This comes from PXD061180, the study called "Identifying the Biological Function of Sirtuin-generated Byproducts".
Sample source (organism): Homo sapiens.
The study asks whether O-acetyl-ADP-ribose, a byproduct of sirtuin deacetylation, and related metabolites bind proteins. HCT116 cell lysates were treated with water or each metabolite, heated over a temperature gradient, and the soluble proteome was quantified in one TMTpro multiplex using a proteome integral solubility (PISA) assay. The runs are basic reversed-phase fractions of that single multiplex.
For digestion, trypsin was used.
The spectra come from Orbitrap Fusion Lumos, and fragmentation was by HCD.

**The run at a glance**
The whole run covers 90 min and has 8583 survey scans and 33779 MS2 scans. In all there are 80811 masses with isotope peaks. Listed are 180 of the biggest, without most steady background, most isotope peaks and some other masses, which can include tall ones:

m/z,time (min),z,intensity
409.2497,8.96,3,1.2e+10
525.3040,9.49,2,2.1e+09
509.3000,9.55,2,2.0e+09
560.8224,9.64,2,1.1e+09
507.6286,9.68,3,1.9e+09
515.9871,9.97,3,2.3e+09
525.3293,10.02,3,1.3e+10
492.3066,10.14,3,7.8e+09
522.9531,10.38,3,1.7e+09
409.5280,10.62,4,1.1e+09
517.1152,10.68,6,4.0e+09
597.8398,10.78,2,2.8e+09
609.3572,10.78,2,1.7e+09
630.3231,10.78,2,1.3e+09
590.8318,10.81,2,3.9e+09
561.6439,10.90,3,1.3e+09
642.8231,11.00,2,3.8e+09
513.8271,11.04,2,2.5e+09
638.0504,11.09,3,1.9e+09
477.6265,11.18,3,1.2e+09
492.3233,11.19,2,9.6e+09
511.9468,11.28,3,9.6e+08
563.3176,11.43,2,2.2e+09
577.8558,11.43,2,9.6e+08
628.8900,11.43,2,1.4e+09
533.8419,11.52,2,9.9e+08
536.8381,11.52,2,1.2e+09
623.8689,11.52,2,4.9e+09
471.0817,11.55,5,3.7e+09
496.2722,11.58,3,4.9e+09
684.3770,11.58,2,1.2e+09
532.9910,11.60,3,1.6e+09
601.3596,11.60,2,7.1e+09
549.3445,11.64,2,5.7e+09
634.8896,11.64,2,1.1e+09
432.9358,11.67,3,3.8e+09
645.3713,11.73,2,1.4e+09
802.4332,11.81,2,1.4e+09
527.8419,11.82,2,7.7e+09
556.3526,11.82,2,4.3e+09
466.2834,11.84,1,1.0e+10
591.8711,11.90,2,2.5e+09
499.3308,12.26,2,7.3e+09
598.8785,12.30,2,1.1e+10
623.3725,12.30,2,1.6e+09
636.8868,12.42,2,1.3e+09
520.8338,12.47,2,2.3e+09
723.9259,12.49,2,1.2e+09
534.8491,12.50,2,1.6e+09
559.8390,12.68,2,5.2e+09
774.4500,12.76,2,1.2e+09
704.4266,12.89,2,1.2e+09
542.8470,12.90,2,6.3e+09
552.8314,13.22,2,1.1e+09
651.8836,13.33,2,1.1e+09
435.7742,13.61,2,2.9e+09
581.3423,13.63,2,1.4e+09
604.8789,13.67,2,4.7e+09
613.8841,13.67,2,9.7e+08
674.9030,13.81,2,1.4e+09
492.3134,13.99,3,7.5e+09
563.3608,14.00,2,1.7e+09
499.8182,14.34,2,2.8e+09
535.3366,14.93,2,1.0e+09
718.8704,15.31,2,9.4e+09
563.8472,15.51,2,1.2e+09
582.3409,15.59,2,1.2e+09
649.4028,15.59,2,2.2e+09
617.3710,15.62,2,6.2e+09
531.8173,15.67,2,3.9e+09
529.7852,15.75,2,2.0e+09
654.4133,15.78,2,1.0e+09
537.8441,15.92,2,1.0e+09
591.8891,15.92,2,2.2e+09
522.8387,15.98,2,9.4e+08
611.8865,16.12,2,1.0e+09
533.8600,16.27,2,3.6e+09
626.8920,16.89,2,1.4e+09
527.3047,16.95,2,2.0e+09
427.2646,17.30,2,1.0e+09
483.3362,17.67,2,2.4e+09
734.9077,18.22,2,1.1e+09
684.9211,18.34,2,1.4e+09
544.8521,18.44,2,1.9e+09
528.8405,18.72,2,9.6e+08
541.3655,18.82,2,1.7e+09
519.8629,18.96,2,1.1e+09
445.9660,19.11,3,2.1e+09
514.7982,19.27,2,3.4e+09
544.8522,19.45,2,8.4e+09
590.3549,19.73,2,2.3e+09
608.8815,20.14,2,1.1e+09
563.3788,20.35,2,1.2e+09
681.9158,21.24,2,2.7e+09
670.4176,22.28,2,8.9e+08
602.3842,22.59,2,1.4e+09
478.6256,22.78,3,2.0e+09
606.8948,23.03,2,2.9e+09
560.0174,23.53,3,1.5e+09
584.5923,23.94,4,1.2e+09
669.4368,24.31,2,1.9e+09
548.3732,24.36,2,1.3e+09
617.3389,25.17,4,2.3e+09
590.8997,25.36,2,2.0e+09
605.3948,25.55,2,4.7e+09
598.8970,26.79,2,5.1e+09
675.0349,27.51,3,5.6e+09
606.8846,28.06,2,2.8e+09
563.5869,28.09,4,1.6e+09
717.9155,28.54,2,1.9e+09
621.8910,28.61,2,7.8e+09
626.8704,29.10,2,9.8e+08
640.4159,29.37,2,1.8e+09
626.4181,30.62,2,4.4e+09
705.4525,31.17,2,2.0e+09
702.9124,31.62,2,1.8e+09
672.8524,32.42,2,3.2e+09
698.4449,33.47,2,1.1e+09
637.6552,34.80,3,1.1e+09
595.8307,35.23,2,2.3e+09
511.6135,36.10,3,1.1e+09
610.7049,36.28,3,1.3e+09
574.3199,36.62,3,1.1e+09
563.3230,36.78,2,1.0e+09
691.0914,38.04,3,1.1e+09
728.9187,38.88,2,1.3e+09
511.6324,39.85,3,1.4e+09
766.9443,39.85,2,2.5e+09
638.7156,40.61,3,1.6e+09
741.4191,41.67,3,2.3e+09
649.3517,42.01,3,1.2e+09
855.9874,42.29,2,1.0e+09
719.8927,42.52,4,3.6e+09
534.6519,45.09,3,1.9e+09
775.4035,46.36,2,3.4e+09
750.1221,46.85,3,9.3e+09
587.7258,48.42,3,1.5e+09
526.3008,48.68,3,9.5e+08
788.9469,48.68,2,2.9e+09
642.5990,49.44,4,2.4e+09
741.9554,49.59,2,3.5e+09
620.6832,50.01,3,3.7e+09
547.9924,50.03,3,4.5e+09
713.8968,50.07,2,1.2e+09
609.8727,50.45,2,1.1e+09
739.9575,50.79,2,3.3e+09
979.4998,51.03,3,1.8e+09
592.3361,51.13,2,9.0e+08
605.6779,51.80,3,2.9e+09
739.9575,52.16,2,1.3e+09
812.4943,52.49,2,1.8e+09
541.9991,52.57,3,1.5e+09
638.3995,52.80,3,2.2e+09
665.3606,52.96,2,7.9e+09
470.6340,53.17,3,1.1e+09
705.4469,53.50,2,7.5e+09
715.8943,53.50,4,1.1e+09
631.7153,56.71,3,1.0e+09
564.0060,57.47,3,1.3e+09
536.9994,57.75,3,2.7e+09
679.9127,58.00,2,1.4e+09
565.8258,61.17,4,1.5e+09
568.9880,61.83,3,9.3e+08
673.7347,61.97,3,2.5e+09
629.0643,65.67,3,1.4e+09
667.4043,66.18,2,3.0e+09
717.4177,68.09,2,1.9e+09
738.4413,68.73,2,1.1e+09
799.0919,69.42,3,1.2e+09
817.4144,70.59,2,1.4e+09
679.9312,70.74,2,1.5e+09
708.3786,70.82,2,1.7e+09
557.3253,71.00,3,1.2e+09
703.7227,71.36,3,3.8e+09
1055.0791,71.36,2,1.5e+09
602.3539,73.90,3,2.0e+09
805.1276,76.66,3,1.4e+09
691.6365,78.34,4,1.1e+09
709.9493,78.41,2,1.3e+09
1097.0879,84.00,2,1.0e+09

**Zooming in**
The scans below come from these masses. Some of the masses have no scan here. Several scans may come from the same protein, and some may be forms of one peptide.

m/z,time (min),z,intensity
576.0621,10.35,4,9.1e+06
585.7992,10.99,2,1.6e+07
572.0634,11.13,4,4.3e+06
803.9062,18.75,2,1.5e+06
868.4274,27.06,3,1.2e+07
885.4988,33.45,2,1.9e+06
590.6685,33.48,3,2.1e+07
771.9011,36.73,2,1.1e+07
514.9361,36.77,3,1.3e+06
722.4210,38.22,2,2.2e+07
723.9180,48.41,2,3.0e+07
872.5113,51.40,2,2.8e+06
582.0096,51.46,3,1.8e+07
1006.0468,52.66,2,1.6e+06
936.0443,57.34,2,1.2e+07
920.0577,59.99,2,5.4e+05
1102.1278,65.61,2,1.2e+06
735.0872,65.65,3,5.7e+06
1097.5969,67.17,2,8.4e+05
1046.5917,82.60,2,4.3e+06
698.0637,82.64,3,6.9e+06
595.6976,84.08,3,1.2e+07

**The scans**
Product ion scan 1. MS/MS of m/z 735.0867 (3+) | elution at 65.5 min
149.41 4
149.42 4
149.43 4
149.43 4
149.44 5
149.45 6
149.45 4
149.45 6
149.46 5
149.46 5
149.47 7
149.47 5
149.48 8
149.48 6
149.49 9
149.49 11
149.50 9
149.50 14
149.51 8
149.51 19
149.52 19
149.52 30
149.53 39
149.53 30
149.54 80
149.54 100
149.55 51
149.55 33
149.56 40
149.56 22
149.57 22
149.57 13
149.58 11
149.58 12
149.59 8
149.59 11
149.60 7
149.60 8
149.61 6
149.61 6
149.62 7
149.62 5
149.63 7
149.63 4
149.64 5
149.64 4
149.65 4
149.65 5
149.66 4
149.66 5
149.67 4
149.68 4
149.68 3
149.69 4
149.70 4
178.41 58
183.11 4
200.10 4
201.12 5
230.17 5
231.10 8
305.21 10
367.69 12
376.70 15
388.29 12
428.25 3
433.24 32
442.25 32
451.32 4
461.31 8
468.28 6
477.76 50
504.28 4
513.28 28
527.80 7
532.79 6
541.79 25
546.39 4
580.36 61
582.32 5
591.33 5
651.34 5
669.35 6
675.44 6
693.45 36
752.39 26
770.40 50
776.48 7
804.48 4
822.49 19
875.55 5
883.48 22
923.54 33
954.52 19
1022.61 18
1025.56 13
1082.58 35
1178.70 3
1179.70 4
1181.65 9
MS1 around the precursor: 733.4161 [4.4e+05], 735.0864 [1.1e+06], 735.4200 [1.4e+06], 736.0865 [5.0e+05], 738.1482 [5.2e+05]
Top candidate: [+304.2071]-YGGSTIAAGVVTEIK[+304.2071]E (99%)
Protein: HBS1-like protein (HBS1L, Q9Y450)
Ion assignments:
580.36	y2
770.40	b5
693.45	y3
1082.58	b9
923.54	y5
752.39	b5-H2O
883.48	b6
954.52	b7
822.49	y4
1022.61	y6
1025.56	b8
305.21	intact tag
1181.65	b10
776.48	internal TEIK[+304.2071]
669.35	b4
675.44	y3-H2O
468.28	b1
582.32	b3
651.34	b4-H2O
200.10	internal AAG
804.48	y4-H2O
1179.70	y8 M+1
1178.70	y8

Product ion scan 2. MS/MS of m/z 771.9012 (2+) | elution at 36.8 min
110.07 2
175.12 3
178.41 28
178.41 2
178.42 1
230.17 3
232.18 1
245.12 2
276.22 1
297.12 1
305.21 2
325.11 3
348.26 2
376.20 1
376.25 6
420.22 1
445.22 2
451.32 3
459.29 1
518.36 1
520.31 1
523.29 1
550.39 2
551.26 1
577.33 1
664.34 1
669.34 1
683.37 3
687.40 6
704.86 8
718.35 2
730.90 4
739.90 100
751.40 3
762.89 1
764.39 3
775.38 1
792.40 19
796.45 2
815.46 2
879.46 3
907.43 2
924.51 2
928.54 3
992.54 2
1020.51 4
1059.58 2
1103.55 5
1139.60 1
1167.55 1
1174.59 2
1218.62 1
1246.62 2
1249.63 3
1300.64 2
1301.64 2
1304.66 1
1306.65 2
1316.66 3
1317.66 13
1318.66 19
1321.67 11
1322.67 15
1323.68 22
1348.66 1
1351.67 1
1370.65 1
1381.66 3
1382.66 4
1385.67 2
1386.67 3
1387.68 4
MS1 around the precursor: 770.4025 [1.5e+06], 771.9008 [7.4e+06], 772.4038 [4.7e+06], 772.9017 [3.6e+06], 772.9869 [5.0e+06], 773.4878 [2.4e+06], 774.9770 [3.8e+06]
Top candidate: [+304.2071]-AM[+15.9949]LDQLMGTSR (90%)
Protein: Putative RNA-binding protein Luc7-like 2 (LUC7L2, Q9Y383)
Ion assignments:
739.90	prec-CH4SO^2
792.40	y7
687.40	b4-CH4SO
376.25	b1
1103.55	y10-CH4SO
1020.51	y9
751.40	b4
175.12	y1
879.46	b5
928.54	b6-CH4SO
245.12	y2-NH3
305.21	intact tag
907.43	y8
815.46	b5-CH4SO
1059.58	b7-CH4SO
348.26	a1
992.54	b6
775.38	y7-NH3
420.22	y4
664.34	y6
523.29	b2
762.89	prec-H2O^2
551.26	y5
1351.67	b10-NH3
459.29	b2-CH4SO
1167.55	y10

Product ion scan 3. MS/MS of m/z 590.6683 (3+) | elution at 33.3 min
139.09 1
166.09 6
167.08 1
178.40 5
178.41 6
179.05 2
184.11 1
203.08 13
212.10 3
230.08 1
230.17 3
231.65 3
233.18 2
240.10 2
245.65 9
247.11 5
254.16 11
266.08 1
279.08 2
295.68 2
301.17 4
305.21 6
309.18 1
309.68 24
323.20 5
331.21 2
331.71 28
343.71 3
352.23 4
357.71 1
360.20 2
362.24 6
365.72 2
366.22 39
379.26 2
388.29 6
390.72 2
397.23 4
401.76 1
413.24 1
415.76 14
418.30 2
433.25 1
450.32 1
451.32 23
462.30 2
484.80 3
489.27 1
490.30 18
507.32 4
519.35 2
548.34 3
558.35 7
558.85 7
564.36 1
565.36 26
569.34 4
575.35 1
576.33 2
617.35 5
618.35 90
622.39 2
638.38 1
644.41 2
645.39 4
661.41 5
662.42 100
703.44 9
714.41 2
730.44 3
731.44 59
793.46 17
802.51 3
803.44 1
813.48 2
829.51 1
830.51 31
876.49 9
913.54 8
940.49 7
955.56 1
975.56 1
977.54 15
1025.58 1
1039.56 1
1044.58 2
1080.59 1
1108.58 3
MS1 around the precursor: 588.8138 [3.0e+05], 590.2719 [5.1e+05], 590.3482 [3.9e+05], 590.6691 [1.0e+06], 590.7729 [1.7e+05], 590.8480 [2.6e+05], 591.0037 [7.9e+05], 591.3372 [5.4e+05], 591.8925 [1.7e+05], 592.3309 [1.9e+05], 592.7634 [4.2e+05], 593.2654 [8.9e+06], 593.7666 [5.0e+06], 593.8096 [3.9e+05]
Top candidate: [+304.2071]-GQQLVM[+15.9949]MPNK[+304.2071] (99%)
Protein: Eukaryotic peptide chain release factor GTP-binding subunit ERF3B (GSPT2, Q8IYD1) (or a close relative)
Ion assignments:
662.42	y3
618.35	b3
731.44	b4
830.51	b5
331.71	y3^2
565.36	y2
451.32	y1
490.30	b2
793.46	y4
977.54	b6
876.49	y5-CH4SO
703.44	a4
913.54	b6-CH4SO
940.49	y5
305.21	intact tag
362.24	b1
247.11	internal VM[+15.9949]
323.20	y3-NH3^2
397.23	y4^2
569.34	prec-CH4SO^3
645.39	y3-NH3
548.34	y2-NH3
212.10	internal PN
802.51	a5
1108.58	b7
360.20	internal LVM[+15.9949]
714.41	b4-NH3
279.08	internal M[+15.9949]M
813.48	b5-NH3
644.41	y3-H2O
462.30	a2
1044.58	b7-CH4SO
975.56	y6-CH4SO
1080.59	a7
184.11	internal PN-CO
1039.56	y6

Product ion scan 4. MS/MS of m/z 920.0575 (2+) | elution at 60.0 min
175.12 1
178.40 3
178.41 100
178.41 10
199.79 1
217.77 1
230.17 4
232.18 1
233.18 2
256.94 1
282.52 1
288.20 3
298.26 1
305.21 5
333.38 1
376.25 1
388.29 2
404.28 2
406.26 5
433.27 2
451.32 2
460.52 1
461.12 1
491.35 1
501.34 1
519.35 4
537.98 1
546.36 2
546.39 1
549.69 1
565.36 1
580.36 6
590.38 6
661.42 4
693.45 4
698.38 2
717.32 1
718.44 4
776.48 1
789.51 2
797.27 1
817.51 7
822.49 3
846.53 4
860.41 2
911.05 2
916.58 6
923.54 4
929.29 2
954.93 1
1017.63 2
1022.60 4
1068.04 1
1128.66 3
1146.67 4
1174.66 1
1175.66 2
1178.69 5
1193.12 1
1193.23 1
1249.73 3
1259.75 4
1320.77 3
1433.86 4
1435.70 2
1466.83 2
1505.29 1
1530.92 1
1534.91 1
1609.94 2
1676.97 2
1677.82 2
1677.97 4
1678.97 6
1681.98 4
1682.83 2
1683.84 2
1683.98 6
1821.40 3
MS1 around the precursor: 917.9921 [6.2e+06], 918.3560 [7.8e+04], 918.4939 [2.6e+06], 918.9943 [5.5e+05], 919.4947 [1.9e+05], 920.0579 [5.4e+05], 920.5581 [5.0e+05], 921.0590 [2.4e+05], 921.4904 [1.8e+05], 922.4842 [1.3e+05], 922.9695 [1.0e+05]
Relative to scan 1, this peptide measures about 364.14 Da lighter. Recurring here: scan 1's y2, y3, y4, y5, y6 and y8. Shifted by that mass: that scan's b5 to 406.26 (b1 here), b6 to 519.35 (b2 here), b7 to 590.38 (b3 here), b8 to 661.42 (b4 here), b9 to 718.44 (b5 here).
Top candidate: [+304.2071]-TIAAGVVTEIK[+304.2071]E (99%)
Protein: HBS1-like protein (HBS1L, Q9Y450)
Ion assignments:
817.51	b6
580.36	y2
590.38	b3
916.58	b7
305.21	intact tag
406.26	b1
1178.69	y8
923.54	y5
1022.60	y6
846.53	b11^2
1433.86	y11
718.44	b5
1259.75	b10
661.42	b4
693.45	y3
519.35	b2
1146.67	b9
1320.77	y10
1249.73	y9
822.49	y4
1128.66	b9-H2O
911.05	prec-H2O^2
1017.63	b8
789.51	a6
491.35	a2
501.34	b2-H2O
776.48	internal TEIK[+304.2071]

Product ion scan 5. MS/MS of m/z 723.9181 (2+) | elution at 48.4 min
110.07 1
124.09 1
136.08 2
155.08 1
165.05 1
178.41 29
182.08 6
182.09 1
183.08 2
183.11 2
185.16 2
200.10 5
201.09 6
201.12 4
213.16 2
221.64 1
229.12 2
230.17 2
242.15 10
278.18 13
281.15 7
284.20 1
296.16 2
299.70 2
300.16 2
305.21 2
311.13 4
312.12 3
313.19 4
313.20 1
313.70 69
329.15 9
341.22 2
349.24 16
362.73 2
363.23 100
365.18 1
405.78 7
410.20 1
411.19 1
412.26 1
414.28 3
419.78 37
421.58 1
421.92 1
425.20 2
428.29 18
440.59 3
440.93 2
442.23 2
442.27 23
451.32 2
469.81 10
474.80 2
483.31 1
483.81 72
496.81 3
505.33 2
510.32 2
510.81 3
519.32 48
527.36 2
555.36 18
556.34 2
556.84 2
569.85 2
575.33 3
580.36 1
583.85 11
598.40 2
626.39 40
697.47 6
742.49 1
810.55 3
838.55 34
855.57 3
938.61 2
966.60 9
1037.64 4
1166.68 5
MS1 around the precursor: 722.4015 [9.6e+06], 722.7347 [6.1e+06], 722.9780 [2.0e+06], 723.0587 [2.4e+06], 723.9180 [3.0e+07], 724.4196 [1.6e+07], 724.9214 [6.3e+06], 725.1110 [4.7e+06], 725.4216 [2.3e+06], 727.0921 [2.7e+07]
Top candidate: [+304.2071]-HIAVLQAEVY (99%)
Protein: Golgi-associated PDZ and coiled-coil motif-containing protein (GOPC, Q9HD26)
Ion assignments:
483.81	b6^2
519.32	b7^2
626.39	b3
419.78	b5^2
838.55	b5
442.27	b1
555.36	b2
583.85	b8^2
242.15	internal LQ
966.60	b6
329.15	internal QAE
281.15	y2
201.09	internal AE
182.08	y1
200.10	internal QA
1166.68	b8
201.12	internal EV-CO
313.19	internal LQA
1037.64	b7
311.13	internal QAE-H2O
510.81	b7-NH3^2
414.28	a1
810.55	a5
575.33	b8-NH3^2
442.23	internal LQAE
300.16	internal AEV
229.12	internal EV
341.22	internal VLQ
183.08	internal AE-H2O
305.21	intact tag
136.08	immonium Y
213.16	internal VL
527.36	a2
474.80	b6-H2O^2
598.40	a3
185.16	internal VL-CO
510.32	b7-H2O^2
938.61	a6
284.20	internal IAV
412.26	internal AVLQ
110.07	immonium H

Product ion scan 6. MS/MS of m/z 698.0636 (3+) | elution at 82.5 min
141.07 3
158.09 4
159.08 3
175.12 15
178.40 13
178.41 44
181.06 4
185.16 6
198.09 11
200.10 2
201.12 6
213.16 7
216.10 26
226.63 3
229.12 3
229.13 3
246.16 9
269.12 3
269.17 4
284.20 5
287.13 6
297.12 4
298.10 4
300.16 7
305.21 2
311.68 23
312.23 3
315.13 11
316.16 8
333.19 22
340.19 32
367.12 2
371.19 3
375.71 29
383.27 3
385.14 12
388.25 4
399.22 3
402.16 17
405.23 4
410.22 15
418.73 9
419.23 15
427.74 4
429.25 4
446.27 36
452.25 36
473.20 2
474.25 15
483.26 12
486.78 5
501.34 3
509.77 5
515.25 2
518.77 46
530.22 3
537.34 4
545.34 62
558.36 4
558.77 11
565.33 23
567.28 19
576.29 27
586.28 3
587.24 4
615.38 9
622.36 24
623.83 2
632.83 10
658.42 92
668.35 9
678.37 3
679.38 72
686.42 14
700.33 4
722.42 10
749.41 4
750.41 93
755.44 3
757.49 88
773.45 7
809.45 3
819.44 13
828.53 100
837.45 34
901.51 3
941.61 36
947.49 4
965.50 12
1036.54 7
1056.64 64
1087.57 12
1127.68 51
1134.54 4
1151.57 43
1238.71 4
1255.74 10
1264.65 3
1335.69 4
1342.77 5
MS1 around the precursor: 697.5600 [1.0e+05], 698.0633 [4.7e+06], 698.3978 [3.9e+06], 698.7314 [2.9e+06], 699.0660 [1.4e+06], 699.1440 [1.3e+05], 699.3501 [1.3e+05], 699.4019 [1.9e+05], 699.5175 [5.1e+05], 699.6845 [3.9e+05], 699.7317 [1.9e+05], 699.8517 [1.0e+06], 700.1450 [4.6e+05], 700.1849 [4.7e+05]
Top candidate: [+304.2071]-M[+15.9949]IGGASQADLAVLVISAR (99%)
Protein: Eukaryotic peptide chain release factor GTP-binding subunit ERF3B (GSPT2, Q8IYD1) (or a close relative)
Ion assignments:
828.53	y8
750.41	b5
658.42	y6
757.49	y7
679.38	b4
1056.64	y10
545.34	y5
1127.68	y11
1151.57	b9
452.25	b1
446.27	y4
941.61	y9
837.45	b6
216.10	internal SQ
622.36	b3
565.33	b2
333.19	y3
402.16	internal SQAD
175.12	y1
686.42	b5-CH4SO
819.44	b6-H2O
1087.57	b9-CH4SO
965.50	b7
315.13	internal QAD
198.09	internal SQ-H2O
1255.74	y12
722.42	a5
246.16	y2
615.38	b4-CH4SO
316.16	y3-NH3
1036.54	b8
300.16	internal ADL
773.45	b6-CH4SO
213.16	internal VL
185.16	internal VL-CO
287.13	internal ASQ
201.12	internal IS
1342.77	y13
284.20	internal LAV
429.25	y4-NH3
158.09	y1-NH3
947.49	b7-H2O
1238.71	y12-NH3
537.34	a2
558.36	b3-CH4SO
1335.69	b11
1134.54	b9-NH3
371.19	internal ADLA
383.27	internal AVLV
312.23	internal VLV
269.12	internal ASQ-H2O
229.13	y2-NH3
501.34	b2-CH4SO
901.51	b7-CH4SO
141.07	internal AS-H2O
159.08	internal AS
1264.65	b10
809.45	a6
399.22	internal DLAV
229.12	internal DL
200.10	internal QA
305.21	intact tag

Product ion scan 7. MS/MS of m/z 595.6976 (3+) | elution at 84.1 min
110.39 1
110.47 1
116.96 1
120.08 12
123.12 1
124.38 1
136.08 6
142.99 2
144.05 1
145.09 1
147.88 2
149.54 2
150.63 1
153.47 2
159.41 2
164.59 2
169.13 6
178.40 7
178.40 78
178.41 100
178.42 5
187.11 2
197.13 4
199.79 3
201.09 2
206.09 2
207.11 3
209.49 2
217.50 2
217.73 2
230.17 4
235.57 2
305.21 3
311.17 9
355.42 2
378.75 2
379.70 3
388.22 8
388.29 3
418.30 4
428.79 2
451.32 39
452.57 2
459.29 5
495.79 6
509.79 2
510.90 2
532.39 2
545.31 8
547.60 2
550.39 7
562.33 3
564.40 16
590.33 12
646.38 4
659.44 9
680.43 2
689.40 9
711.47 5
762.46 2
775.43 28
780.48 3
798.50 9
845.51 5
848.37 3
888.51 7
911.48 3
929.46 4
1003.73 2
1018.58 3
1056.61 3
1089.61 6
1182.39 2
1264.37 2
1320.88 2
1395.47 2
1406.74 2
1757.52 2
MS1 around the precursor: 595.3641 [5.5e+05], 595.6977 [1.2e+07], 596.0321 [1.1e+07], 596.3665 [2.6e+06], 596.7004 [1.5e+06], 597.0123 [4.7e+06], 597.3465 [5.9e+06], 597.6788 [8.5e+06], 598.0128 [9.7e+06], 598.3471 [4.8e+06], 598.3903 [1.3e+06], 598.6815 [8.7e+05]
Top candidate: [+304.2071]-LGGNEIVSFLK[+304.2071] (99%)
Protein: Dolichol-phosphate mannosyltransferase subunit 1 (DPM1, O60762)
Ion assignments:
451.32	y1
775.43	b5
564.40	y2
120.08	immonium F
798.50	y4
888.51	b6
711.47	y3
418.30	b1
646.38	b4
305.21	intact tag
1056.61	b8-H2O

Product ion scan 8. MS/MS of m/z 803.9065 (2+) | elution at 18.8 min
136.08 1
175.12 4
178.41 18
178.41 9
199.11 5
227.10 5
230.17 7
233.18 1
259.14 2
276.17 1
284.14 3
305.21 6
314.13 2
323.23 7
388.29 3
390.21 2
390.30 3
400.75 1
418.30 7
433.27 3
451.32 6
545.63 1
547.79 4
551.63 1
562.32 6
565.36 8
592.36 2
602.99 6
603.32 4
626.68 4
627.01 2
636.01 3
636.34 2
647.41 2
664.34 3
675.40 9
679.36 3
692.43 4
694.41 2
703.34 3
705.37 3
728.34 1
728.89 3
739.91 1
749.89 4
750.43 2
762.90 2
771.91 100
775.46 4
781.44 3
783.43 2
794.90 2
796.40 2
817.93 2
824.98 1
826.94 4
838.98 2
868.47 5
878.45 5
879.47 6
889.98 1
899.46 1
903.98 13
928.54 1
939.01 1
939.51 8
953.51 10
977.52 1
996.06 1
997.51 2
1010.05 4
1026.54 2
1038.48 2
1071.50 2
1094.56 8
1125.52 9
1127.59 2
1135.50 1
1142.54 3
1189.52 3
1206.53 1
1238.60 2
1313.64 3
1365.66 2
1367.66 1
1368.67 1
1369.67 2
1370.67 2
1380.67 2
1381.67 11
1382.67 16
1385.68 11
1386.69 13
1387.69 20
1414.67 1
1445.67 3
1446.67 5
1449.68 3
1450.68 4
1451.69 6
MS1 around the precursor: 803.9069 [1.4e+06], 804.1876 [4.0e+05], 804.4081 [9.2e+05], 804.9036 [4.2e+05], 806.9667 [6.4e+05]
Top candidate: [+304.2071]-LSSSAEFTGM[+15.9949]TR (90%)
Protein: Leucine--tRNA ligase, mitochondrial (LARS2, Q15031)
Ion assignments:
771.91	prec-CH4SO^2
1125.52	y11-CH4SO
418.30	b1
305.21	intact tag
879.47	b6
175.12	y1
664.34	y6-CH4SO
1189.52	y11
390.30	a1
1313.64	b10-H2O
1038.48	y10-CH4SO
259.14	y2-NH3
1026.54	b7
1127.59	b8
592.36	b3
750.43	b5
794.90	prec-H2O^2
728.34	y6
1414.67	b11-H2O
276.17	y2

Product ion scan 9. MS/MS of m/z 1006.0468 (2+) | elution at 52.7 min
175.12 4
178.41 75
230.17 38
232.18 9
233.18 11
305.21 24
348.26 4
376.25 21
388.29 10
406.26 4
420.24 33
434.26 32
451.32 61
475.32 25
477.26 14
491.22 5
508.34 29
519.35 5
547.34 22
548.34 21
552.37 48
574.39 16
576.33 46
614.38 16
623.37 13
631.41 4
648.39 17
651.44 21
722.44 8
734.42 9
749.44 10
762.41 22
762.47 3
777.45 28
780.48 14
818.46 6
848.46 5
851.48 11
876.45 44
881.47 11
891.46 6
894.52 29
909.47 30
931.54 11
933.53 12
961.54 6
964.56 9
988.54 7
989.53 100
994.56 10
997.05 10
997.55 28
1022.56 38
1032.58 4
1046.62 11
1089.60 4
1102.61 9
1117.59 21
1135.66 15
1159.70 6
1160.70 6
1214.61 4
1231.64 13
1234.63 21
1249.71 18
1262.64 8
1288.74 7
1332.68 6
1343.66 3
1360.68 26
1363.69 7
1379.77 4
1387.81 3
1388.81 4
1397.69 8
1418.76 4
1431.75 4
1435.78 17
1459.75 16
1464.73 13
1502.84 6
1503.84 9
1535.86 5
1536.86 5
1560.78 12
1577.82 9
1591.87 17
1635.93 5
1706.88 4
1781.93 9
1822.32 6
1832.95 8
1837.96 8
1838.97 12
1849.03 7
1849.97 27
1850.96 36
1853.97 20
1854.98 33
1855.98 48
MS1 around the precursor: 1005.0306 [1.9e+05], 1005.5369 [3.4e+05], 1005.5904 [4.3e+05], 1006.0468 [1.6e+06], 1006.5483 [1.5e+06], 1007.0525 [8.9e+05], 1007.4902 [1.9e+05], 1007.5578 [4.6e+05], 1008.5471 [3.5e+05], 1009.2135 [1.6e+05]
Top candidate: [+304.2071]-EITTC[+57.0215]LPDYYK[+304.2071] (90%)
Protein: Leucine--tRNA ligase, mitochondrial (LARS2, Q15031)
Ion assignments:
989.53	y5
451.32	y1
1022.56	b6
434.26	b1
909.47	b5
777.45	y3
305.21	intact tag
547.34	b2
1234.63	b8
648.39	b3
614.38	y2
1464.73	y9
881.47	a5
749.44	b4
994.56	a6
1102.61	y6
1577.82	y10
1262.64	y7
1397.69	b9
1363.69	y8
891.46	b5-H2O
519.35	a2
406.26	a1

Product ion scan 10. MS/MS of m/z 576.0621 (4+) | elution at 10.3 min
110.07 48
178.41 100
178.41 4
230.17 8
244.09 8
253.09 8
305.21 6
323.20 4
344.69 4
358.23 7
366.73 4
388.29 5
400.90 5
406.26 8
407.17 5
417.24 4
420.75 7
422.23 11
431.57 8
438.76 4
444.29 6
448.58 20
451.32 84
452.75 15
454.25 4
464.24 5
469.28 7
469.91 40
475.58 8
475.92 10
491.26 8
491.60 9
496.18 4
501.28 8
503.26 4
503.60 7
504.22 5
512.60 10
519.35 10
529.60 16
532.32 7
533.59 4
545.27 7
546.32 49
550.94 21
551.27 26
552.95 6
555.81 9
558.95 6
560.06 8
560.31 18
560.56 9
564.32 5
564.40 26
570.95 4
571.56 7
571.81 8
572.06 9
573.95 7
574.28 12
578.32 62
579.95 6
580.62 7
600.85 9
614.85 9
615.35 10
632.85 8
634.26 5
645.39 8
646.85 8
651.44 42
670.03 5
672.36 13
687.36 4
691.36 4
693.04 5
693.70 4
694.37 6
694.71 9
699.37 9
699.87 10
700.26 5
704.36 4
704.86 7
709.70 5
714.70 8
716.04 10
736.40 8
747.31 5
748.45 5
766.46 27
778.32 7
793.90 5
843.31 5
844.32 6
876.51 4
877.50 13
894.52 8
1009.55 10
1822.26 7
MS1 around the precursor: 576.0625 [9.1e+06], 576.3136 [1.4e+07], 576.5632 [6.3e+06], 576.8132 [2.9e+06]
Top candidate: [+304.2071]-RPM[+15.9949]QAPPGHDQDSLK[+304.2071] (99%)
Protein: Golgi-associated PDZ and coiled-coil motif-containing protein (GOPC, Q9HD26)
Ion assignments:
451.32	y1
578.32	b8^2
110.07	immonium H
651.44	y3
469.91	b10^3
766.46	y4
564.40	y2
551.27	b12^3 M+1
550.94	b12^3
560.31	prec-CH4SO^4 M+1
452.75	b5^2
877.50	y5-NH3
699.87	y10^2 M+1
1009.55	y6
512.60	b11^3
699.37	y10^2
560.56	prec-CH4SO^4 M+2
572.06	prec-NH3^4 M+1
244.09	internal DQ
431.57	b9^3
560.06	prec-CH4SO^4
894.52	y5
646.85	b9^2
571.81	prec-NH3^4
501.28	b6^2
253.09	internal HD
571.56	prec-H2O^4
704.86	b10^2 M+1
305.21	intact tag
579.95	b13^3
407.17	internal PGHD
504.22	internal PPGHD
748.45	y4-H2O
496.18	internal HDQD
704.36	b10^2
876.51	y5-H2O
438.76	y5-H2O^2
344.69	b3-NH3^2
417.24	b4^2

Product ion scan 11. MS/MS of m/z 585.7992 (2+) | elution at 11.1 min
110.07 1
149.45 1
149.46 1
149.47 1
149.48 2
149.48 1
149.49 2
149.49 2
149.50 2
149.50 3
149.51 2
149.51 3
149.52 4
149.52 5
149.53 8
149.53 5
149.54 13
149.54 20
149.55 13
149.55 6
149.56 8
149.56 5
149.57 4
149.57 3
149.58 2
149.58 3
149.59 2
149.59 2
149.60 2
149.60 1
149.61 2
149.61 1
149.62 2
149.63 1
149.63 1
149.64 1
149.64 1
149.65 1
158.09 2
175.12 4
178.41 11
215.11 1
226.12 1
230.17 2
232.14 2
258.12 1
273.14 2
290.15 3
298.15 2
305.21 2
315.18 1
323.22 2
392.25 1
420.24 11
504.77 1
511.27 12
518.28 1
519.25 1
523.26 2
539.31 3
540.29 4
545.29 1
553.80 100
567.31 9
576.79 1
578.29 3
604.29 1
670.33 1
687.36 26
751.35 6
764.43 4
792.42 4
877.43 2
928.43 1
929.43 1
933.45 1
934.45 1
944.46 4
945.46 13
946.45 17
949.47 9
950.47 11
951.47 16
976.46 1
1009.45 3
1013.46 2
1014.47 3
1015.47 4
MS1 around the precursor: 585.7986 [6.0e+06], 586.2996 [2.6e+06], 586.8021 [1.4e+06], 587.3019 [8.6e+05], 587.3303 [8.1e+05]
Top candidate: [+304.2071]-DFPQM[+15.9949]GR (90%)
Protein: Eukaryotic peptide chain release factor GTP-binding subunit ERF3B (GSPT2, Q8IYD1) (or a close relative)
Ion assignments:
553.80	prec-CH4SO^2
687.36	y6-CH4SO
420.24	b1
567.31	b2
751.35	y6
764.43	a4
792.42	b4
540.29	y5-CH4SO
175.12	y1
539.31	a2
232.14	y2
158.09	y1-NH3
305.21	intact tag
392.25	a1
576.79	prec-H2O^2
215.11	y2-NH3
604.29	y5
315.18	y3-CH4SO

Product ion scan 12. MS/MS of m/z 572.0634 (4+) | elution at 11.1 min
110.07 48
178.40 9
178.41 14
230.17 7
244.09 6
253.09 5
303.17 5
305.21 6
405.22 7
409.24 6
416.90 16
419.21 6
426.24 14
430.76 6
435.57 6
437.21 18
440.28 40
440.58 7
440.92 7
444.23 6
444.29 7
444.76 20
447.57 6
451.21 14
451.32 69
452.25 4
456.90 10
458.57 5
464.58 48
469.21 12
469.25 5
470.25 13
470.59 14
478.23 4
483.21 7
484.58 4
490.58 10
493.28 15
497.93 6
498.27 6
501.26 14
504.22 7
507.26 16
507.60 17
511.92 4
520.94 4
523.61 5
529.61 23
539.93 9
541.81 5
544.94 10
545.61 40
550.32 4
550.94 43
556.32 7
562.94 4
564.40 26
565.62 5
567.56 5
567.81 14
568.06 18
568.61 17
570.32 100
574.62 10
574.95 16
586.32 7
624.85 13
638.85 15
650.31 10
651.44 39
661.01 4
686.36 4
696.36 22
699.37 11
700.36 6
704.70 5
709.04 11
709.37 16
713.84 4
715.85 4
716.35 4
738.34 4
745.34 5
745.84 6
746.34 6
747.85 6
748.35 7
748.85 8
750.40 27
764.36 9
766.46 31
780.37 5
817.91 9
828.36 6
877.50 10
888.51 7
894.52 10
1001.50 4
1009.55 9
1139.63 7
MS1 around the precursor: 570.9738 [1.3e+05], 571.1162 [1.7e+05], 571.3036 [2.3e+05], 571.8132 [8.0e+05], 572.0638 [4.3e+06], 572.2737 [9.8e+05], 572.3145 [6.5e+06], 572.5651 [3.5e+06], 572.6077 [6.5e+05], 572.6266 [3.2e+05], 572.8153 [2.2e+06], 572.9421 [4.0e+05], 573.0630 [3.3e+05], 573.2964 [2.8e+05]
Compared with scan 10, this peptide measures about 15.99 Da lighter. Shared peaks include that scan's y1, y2, y3, y4, y5, y6 and y10^2. Shifted by that mass, divided by the ion's charge: that scan's b4^2 to 409.24, b5^2 to 444.76, b6^2 to 493.28, b8^2 to 570.32, b9^2 to 638.85.
Top candidate: [+304.2071]-RPMQAPPGHDQDSLK[+304.2071] (99%)
Protein: Golgi-associated PDZ and coiled-coil motif-containing protein (GOPC, Q9HD26)
Ion assignments:
570.32	b8^2
451.32	y1
110.07	immonium H
464.58	b10^3
545.61	b12^3
651.44	y3
766.46	y4
564.40	y2
696.36	b10^2
444.76	b5^2
568.06	prec-NH3^4 M+1
507.60	b11^3 M+1
507.26	b11^3
574.95	b13^3 M+1
638.85	b9^2
493.28	b6^2
567.81	prec-NH3^4
426.24	b9^3
699.37	y10^2
877.50	y5-NH3
574.62	b13^3
894.52	y5
1009.55	y6
817.91	b12^2
1139.63	b8
888.51	b5
504.22	internal PPGHD
305.21	intact tag
409.24	b4^2
244.09	internal DQ
567.56	prec-H2O^4
541.81	b7^2
253.09	internal HD

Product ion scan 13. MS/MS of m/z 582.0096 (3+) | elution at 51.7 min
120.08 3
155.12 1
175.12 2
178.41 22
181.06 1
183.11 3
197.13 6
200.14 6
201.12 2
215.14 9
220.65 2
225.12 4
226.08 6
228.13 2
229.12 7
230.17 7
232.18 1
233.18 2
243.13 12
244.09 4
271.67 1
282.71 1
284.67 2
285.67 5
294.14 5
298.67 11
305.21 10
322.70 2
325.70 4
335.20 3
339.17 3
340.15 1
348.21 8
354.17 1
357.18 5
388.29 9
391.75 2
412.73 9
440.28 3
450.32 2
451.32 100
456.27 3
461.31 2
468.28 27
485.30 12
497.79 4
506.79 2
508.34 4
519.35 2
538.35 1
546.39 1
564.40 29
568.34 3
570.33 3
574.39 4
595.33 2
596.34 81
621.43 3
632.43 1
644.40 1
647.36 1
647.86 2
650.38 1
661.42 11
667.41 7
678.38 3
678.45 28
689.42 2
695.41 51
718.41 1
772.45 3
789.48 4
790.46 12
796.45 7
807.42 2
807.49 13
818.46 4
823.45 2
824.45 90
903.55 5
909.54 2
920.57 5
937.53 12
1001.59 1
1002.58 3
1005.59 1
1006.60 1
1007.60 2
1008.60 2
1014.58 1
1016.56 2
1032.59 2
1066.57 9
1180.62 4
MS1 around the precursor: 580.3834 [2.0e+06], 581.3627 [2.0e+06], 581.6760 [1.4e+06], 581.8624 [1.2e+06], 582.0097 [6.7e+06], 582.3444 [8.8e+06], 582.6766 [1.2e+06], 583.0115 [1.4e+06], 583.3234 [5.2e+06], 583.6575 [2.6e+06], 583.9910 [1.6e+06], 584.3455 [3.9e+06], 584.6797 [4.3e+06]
Top candidate: [+304.2071]-YQVELENLK[+304.2071] (99%)
Protein: TATA element modulatory factor (TMF1, P82094)
Ion assignments:
451.32	y1
824.45	b4
596.34	b2
695.41	b3
564.40	y2
678.45	y3
468.28	b1
807.49	y4
243.13	internal EL
937.53	b5
790.46	y4-NH3
661.42	y3-NH3
305.21	intact tag
215.14	internal EL-CO
1066.57	b6
796.45	a4
667.41	a3
229.12	internal VE
200.14	internal QV-CO
226.08	internal EN-H2O
357.18	internal QVE
920.57	y5
903.55	y5-NH3
244.09	internal EN
1180.62	b7
225.12	internal EL-H2O
789.48	y4-H2O
440.28	a1
568.34	a2
339.17	internal QVE-H2O
678.38	b3-NH3
1032.59	y6-NH3
201.12	internal VE-CO
807.42	b4-NH3
909.54	a5
228.13	internal QV
546.39	y2-H2O
282.71	y2^2

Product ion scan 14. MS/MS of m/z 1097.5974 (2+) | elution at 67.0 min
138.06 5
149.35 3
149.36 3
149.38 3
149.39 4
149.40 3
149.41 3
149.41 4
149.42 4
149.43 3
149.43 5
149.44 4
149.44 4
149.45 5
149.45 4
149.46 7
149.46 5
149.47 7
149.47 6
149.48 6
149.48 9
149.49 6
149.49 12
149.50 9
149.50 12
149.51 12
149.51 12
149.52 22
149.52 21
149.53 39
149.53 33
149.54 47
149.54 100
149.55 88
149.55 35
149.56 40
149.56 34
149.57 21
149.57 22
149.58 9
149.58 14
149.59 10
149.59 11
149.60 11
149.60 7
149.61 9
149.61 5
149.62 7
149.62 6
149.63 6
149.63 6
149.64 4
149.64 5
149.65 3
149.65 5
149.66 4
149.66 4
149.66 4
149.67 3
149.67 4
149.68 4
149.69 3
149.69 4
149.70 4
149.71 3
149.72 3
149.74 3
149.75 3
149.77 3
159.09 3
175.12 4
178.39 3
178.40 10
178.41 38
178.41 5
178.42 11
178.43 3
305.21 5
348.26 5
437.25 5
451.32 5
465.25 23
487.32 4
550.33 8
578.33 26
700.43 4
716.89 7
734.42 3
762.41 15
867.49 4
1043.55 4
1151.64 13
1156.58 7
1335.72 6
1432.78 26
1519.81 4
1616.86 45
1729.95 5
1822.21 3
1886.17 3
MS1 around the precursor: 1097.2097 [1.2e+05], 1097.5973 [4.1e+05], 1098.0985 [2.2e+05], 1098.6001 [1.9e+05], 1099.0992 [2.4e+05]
Top candidate: [+304.2071]-C[+57.0215]LPSPPSPPQEEIGLIR (99%)
Protein: Large ribosomal subunit protein uL10m (MRPL10, Q7Z7H8)
Ion assignments:
1616.86	y15
1432.78	y13
578.33	b2
465.25	b1
762.41	b4
1151.64	y10
550.33	a2
716.89	y13^2
1335.72	y12
305.21	intact tag
437.25	a1
1729.95	y16
1043.55	b7
175.12	y1
700.43	y6
1519.81	y14
734.42	a4

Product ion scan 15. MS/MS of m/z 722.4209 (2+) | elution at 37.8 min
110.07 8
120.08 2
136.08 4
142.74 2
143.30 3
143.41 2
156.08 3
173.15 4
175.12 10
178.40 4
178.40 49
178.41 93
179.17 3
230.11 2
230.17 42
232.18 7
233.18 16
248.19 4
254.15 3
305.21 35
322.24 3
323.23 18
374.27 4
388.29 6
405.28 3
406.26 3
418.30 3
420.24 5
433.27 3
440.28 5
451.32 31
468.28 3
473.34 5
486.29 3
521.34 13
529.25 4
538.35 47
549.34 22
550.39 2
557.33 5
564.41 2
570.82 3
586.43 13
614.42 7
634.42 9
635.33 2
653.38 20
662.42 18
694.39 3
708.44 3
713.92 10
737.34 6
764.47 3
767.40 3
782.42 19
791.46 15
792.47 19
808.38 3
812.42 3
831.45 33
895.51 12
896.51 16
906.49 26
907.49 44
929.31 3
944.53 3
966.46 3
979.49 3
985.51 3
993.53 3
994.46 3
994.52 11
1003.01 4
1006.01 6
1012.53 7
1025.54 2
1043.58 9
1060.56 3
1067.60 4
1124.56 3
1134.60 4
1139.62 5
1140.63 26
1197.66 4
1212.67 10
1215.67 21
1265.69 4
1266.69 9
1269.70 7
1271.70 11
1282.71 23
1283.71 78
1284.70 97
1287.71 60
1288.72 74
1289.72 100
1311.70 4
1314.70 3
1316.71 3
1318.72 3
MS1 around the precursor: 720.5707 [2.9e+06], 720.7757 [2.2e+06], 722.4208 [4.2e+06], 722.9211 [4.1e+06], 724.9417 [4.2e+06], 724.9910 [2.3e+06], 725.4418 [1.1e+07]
Top candidate: [+304.2071]-PFLEDSK[+304.2071] (95%)
Protein: Large ribosomal subunit protein uL10m (MRPL10, Q7Z7H8)
Ion assignments:
538.35	y2
305.21	intact tag
451.32	y1
906.49	b5
549.34	b2
653.38	y3
782.42	y4
662.42	b3
791.46	b4
521.34	a2
895.51	y5
634.42	a3
374.27	a1
993.53	b6
120.08	immonium F

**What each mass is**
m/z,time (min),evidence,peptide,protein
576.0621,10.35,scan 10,[+304.2071]-RPM[+15.9949]QAPPGHDQDSLK[+304.2071],GOPC
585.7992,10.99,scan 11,[+304.2071]-DFPQM[+15.9949]GR,GSPT2 (or a close relative)
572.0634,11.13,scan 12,[+304.2071]-RPMQAPPGHDQDSLK[+304.2071],GOPC
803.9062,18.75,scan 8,[+304.2071]-LSSSAEFTGM[+15.9949]TR,LARS2
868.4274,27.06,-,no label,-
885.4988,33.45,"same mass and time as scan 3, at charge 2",[+304.2071]-GQQLVM[+15.9949]MPNK[+304.2071],GSPT2 (or a close relative)
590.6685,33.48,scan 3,[+304.2071]-GQQLVM[+15.9949]MPNK[+304.2071],GSPT2 (or a close relative)
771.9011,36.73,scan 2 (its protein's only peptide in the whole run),[+304.2071]-AM[+15.9949]LDQLMGTSR,LUC7L2 (rests on one peptide)
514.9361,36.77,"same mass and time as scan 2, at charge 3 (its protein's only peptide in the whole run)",[+304.2071]-AM[+15.9949]LDQLMGTSR,LUC7L2 (rests on one peptide)
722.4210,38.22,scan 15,[+304.2071]-PFLEDSK[+304.2071],MRPL10
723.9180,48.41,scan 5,[+304.2071]-HIAVLQAEVY,GOPC
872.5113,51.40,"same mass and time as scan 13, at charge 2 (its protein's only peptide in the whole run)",[+304.2071]-YQVELENLK[+304.2071],TMF1 (rests on one peptide)
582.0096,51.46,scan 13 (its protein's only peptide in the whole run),[+304.2071]-YQVELENLK[+304.2071],TMF1 (rests on one peptide)
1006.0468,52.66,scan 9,[+304.2071]-EITTC[+57.0215]LPDYYK[+304.2071],LARS2
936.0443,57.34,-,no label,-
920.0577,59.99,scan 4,[+304.2071]-TIAAGVVTEIK[+304.2071]E,HBS1L
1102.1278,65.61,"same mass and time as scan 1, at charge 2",[+304.2071]-YGGSTIAAGVVTEIK[+304.2071]E,HBS1L
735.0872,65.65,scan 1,[+304.2071]-YGGSTIAAGVVTEIK[+304.2071]E,HBS1L
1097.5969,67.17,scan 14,[+304.2071]-C[+57.0215]LPSPPSPPQEEIGLIR,MRPL10
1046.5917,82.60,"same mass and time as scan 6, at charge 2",[+304.2071]-M[+15.9949]IGGASQADLAVLVISAR,GSPT2 (or a close relative)
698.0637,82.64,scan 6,[+304.2071]-M[+15.9949]IGGASQADLAVLVISAR,GSPT2 (or a close relative)
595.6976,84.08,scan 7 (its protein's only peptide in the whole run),[+304.2071]-LGGNEIVSFLK[+304.2071],DPM1 (rests on one peptide)

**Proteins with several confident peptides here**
- Scans 1 and 4: 2 peptides of HBS1-like protein (HBS1L, Q9Y450). These scans cover residues 669-684 of its 684 residues.
- Scans 3, 6 and 11: 3 peptides of Eukaryotic peptide chain release factor GTP-binding subunit ERF3B (GSPT2, Q8IYD1). These scans cover residues 298-315, 458-467 and 599-605 of its 628 residues. Each could also come from a close relative.
- Scans 5, 10 and 12: 2 peptides of Golgi-associated PDZ and coiled-coil motif-containing protein (GOPC, Q9HD26). These scans cover residues 192-201 and 264-278 of its 462 residues.
- Scans 8 and 9: 2 peptides of Leucine--tRNA ligase, mitochondrial (LARS2, Q15031). These scans cover residues 173-183 and 408-419 of its 903 residues.
- Scans 14 and 15: 2 peptides of Large ribosomal subunit protein uL10m (MRPL10, Q7Z7H8). These scans cover residues 64-80 and 133-139 of its 261 residues.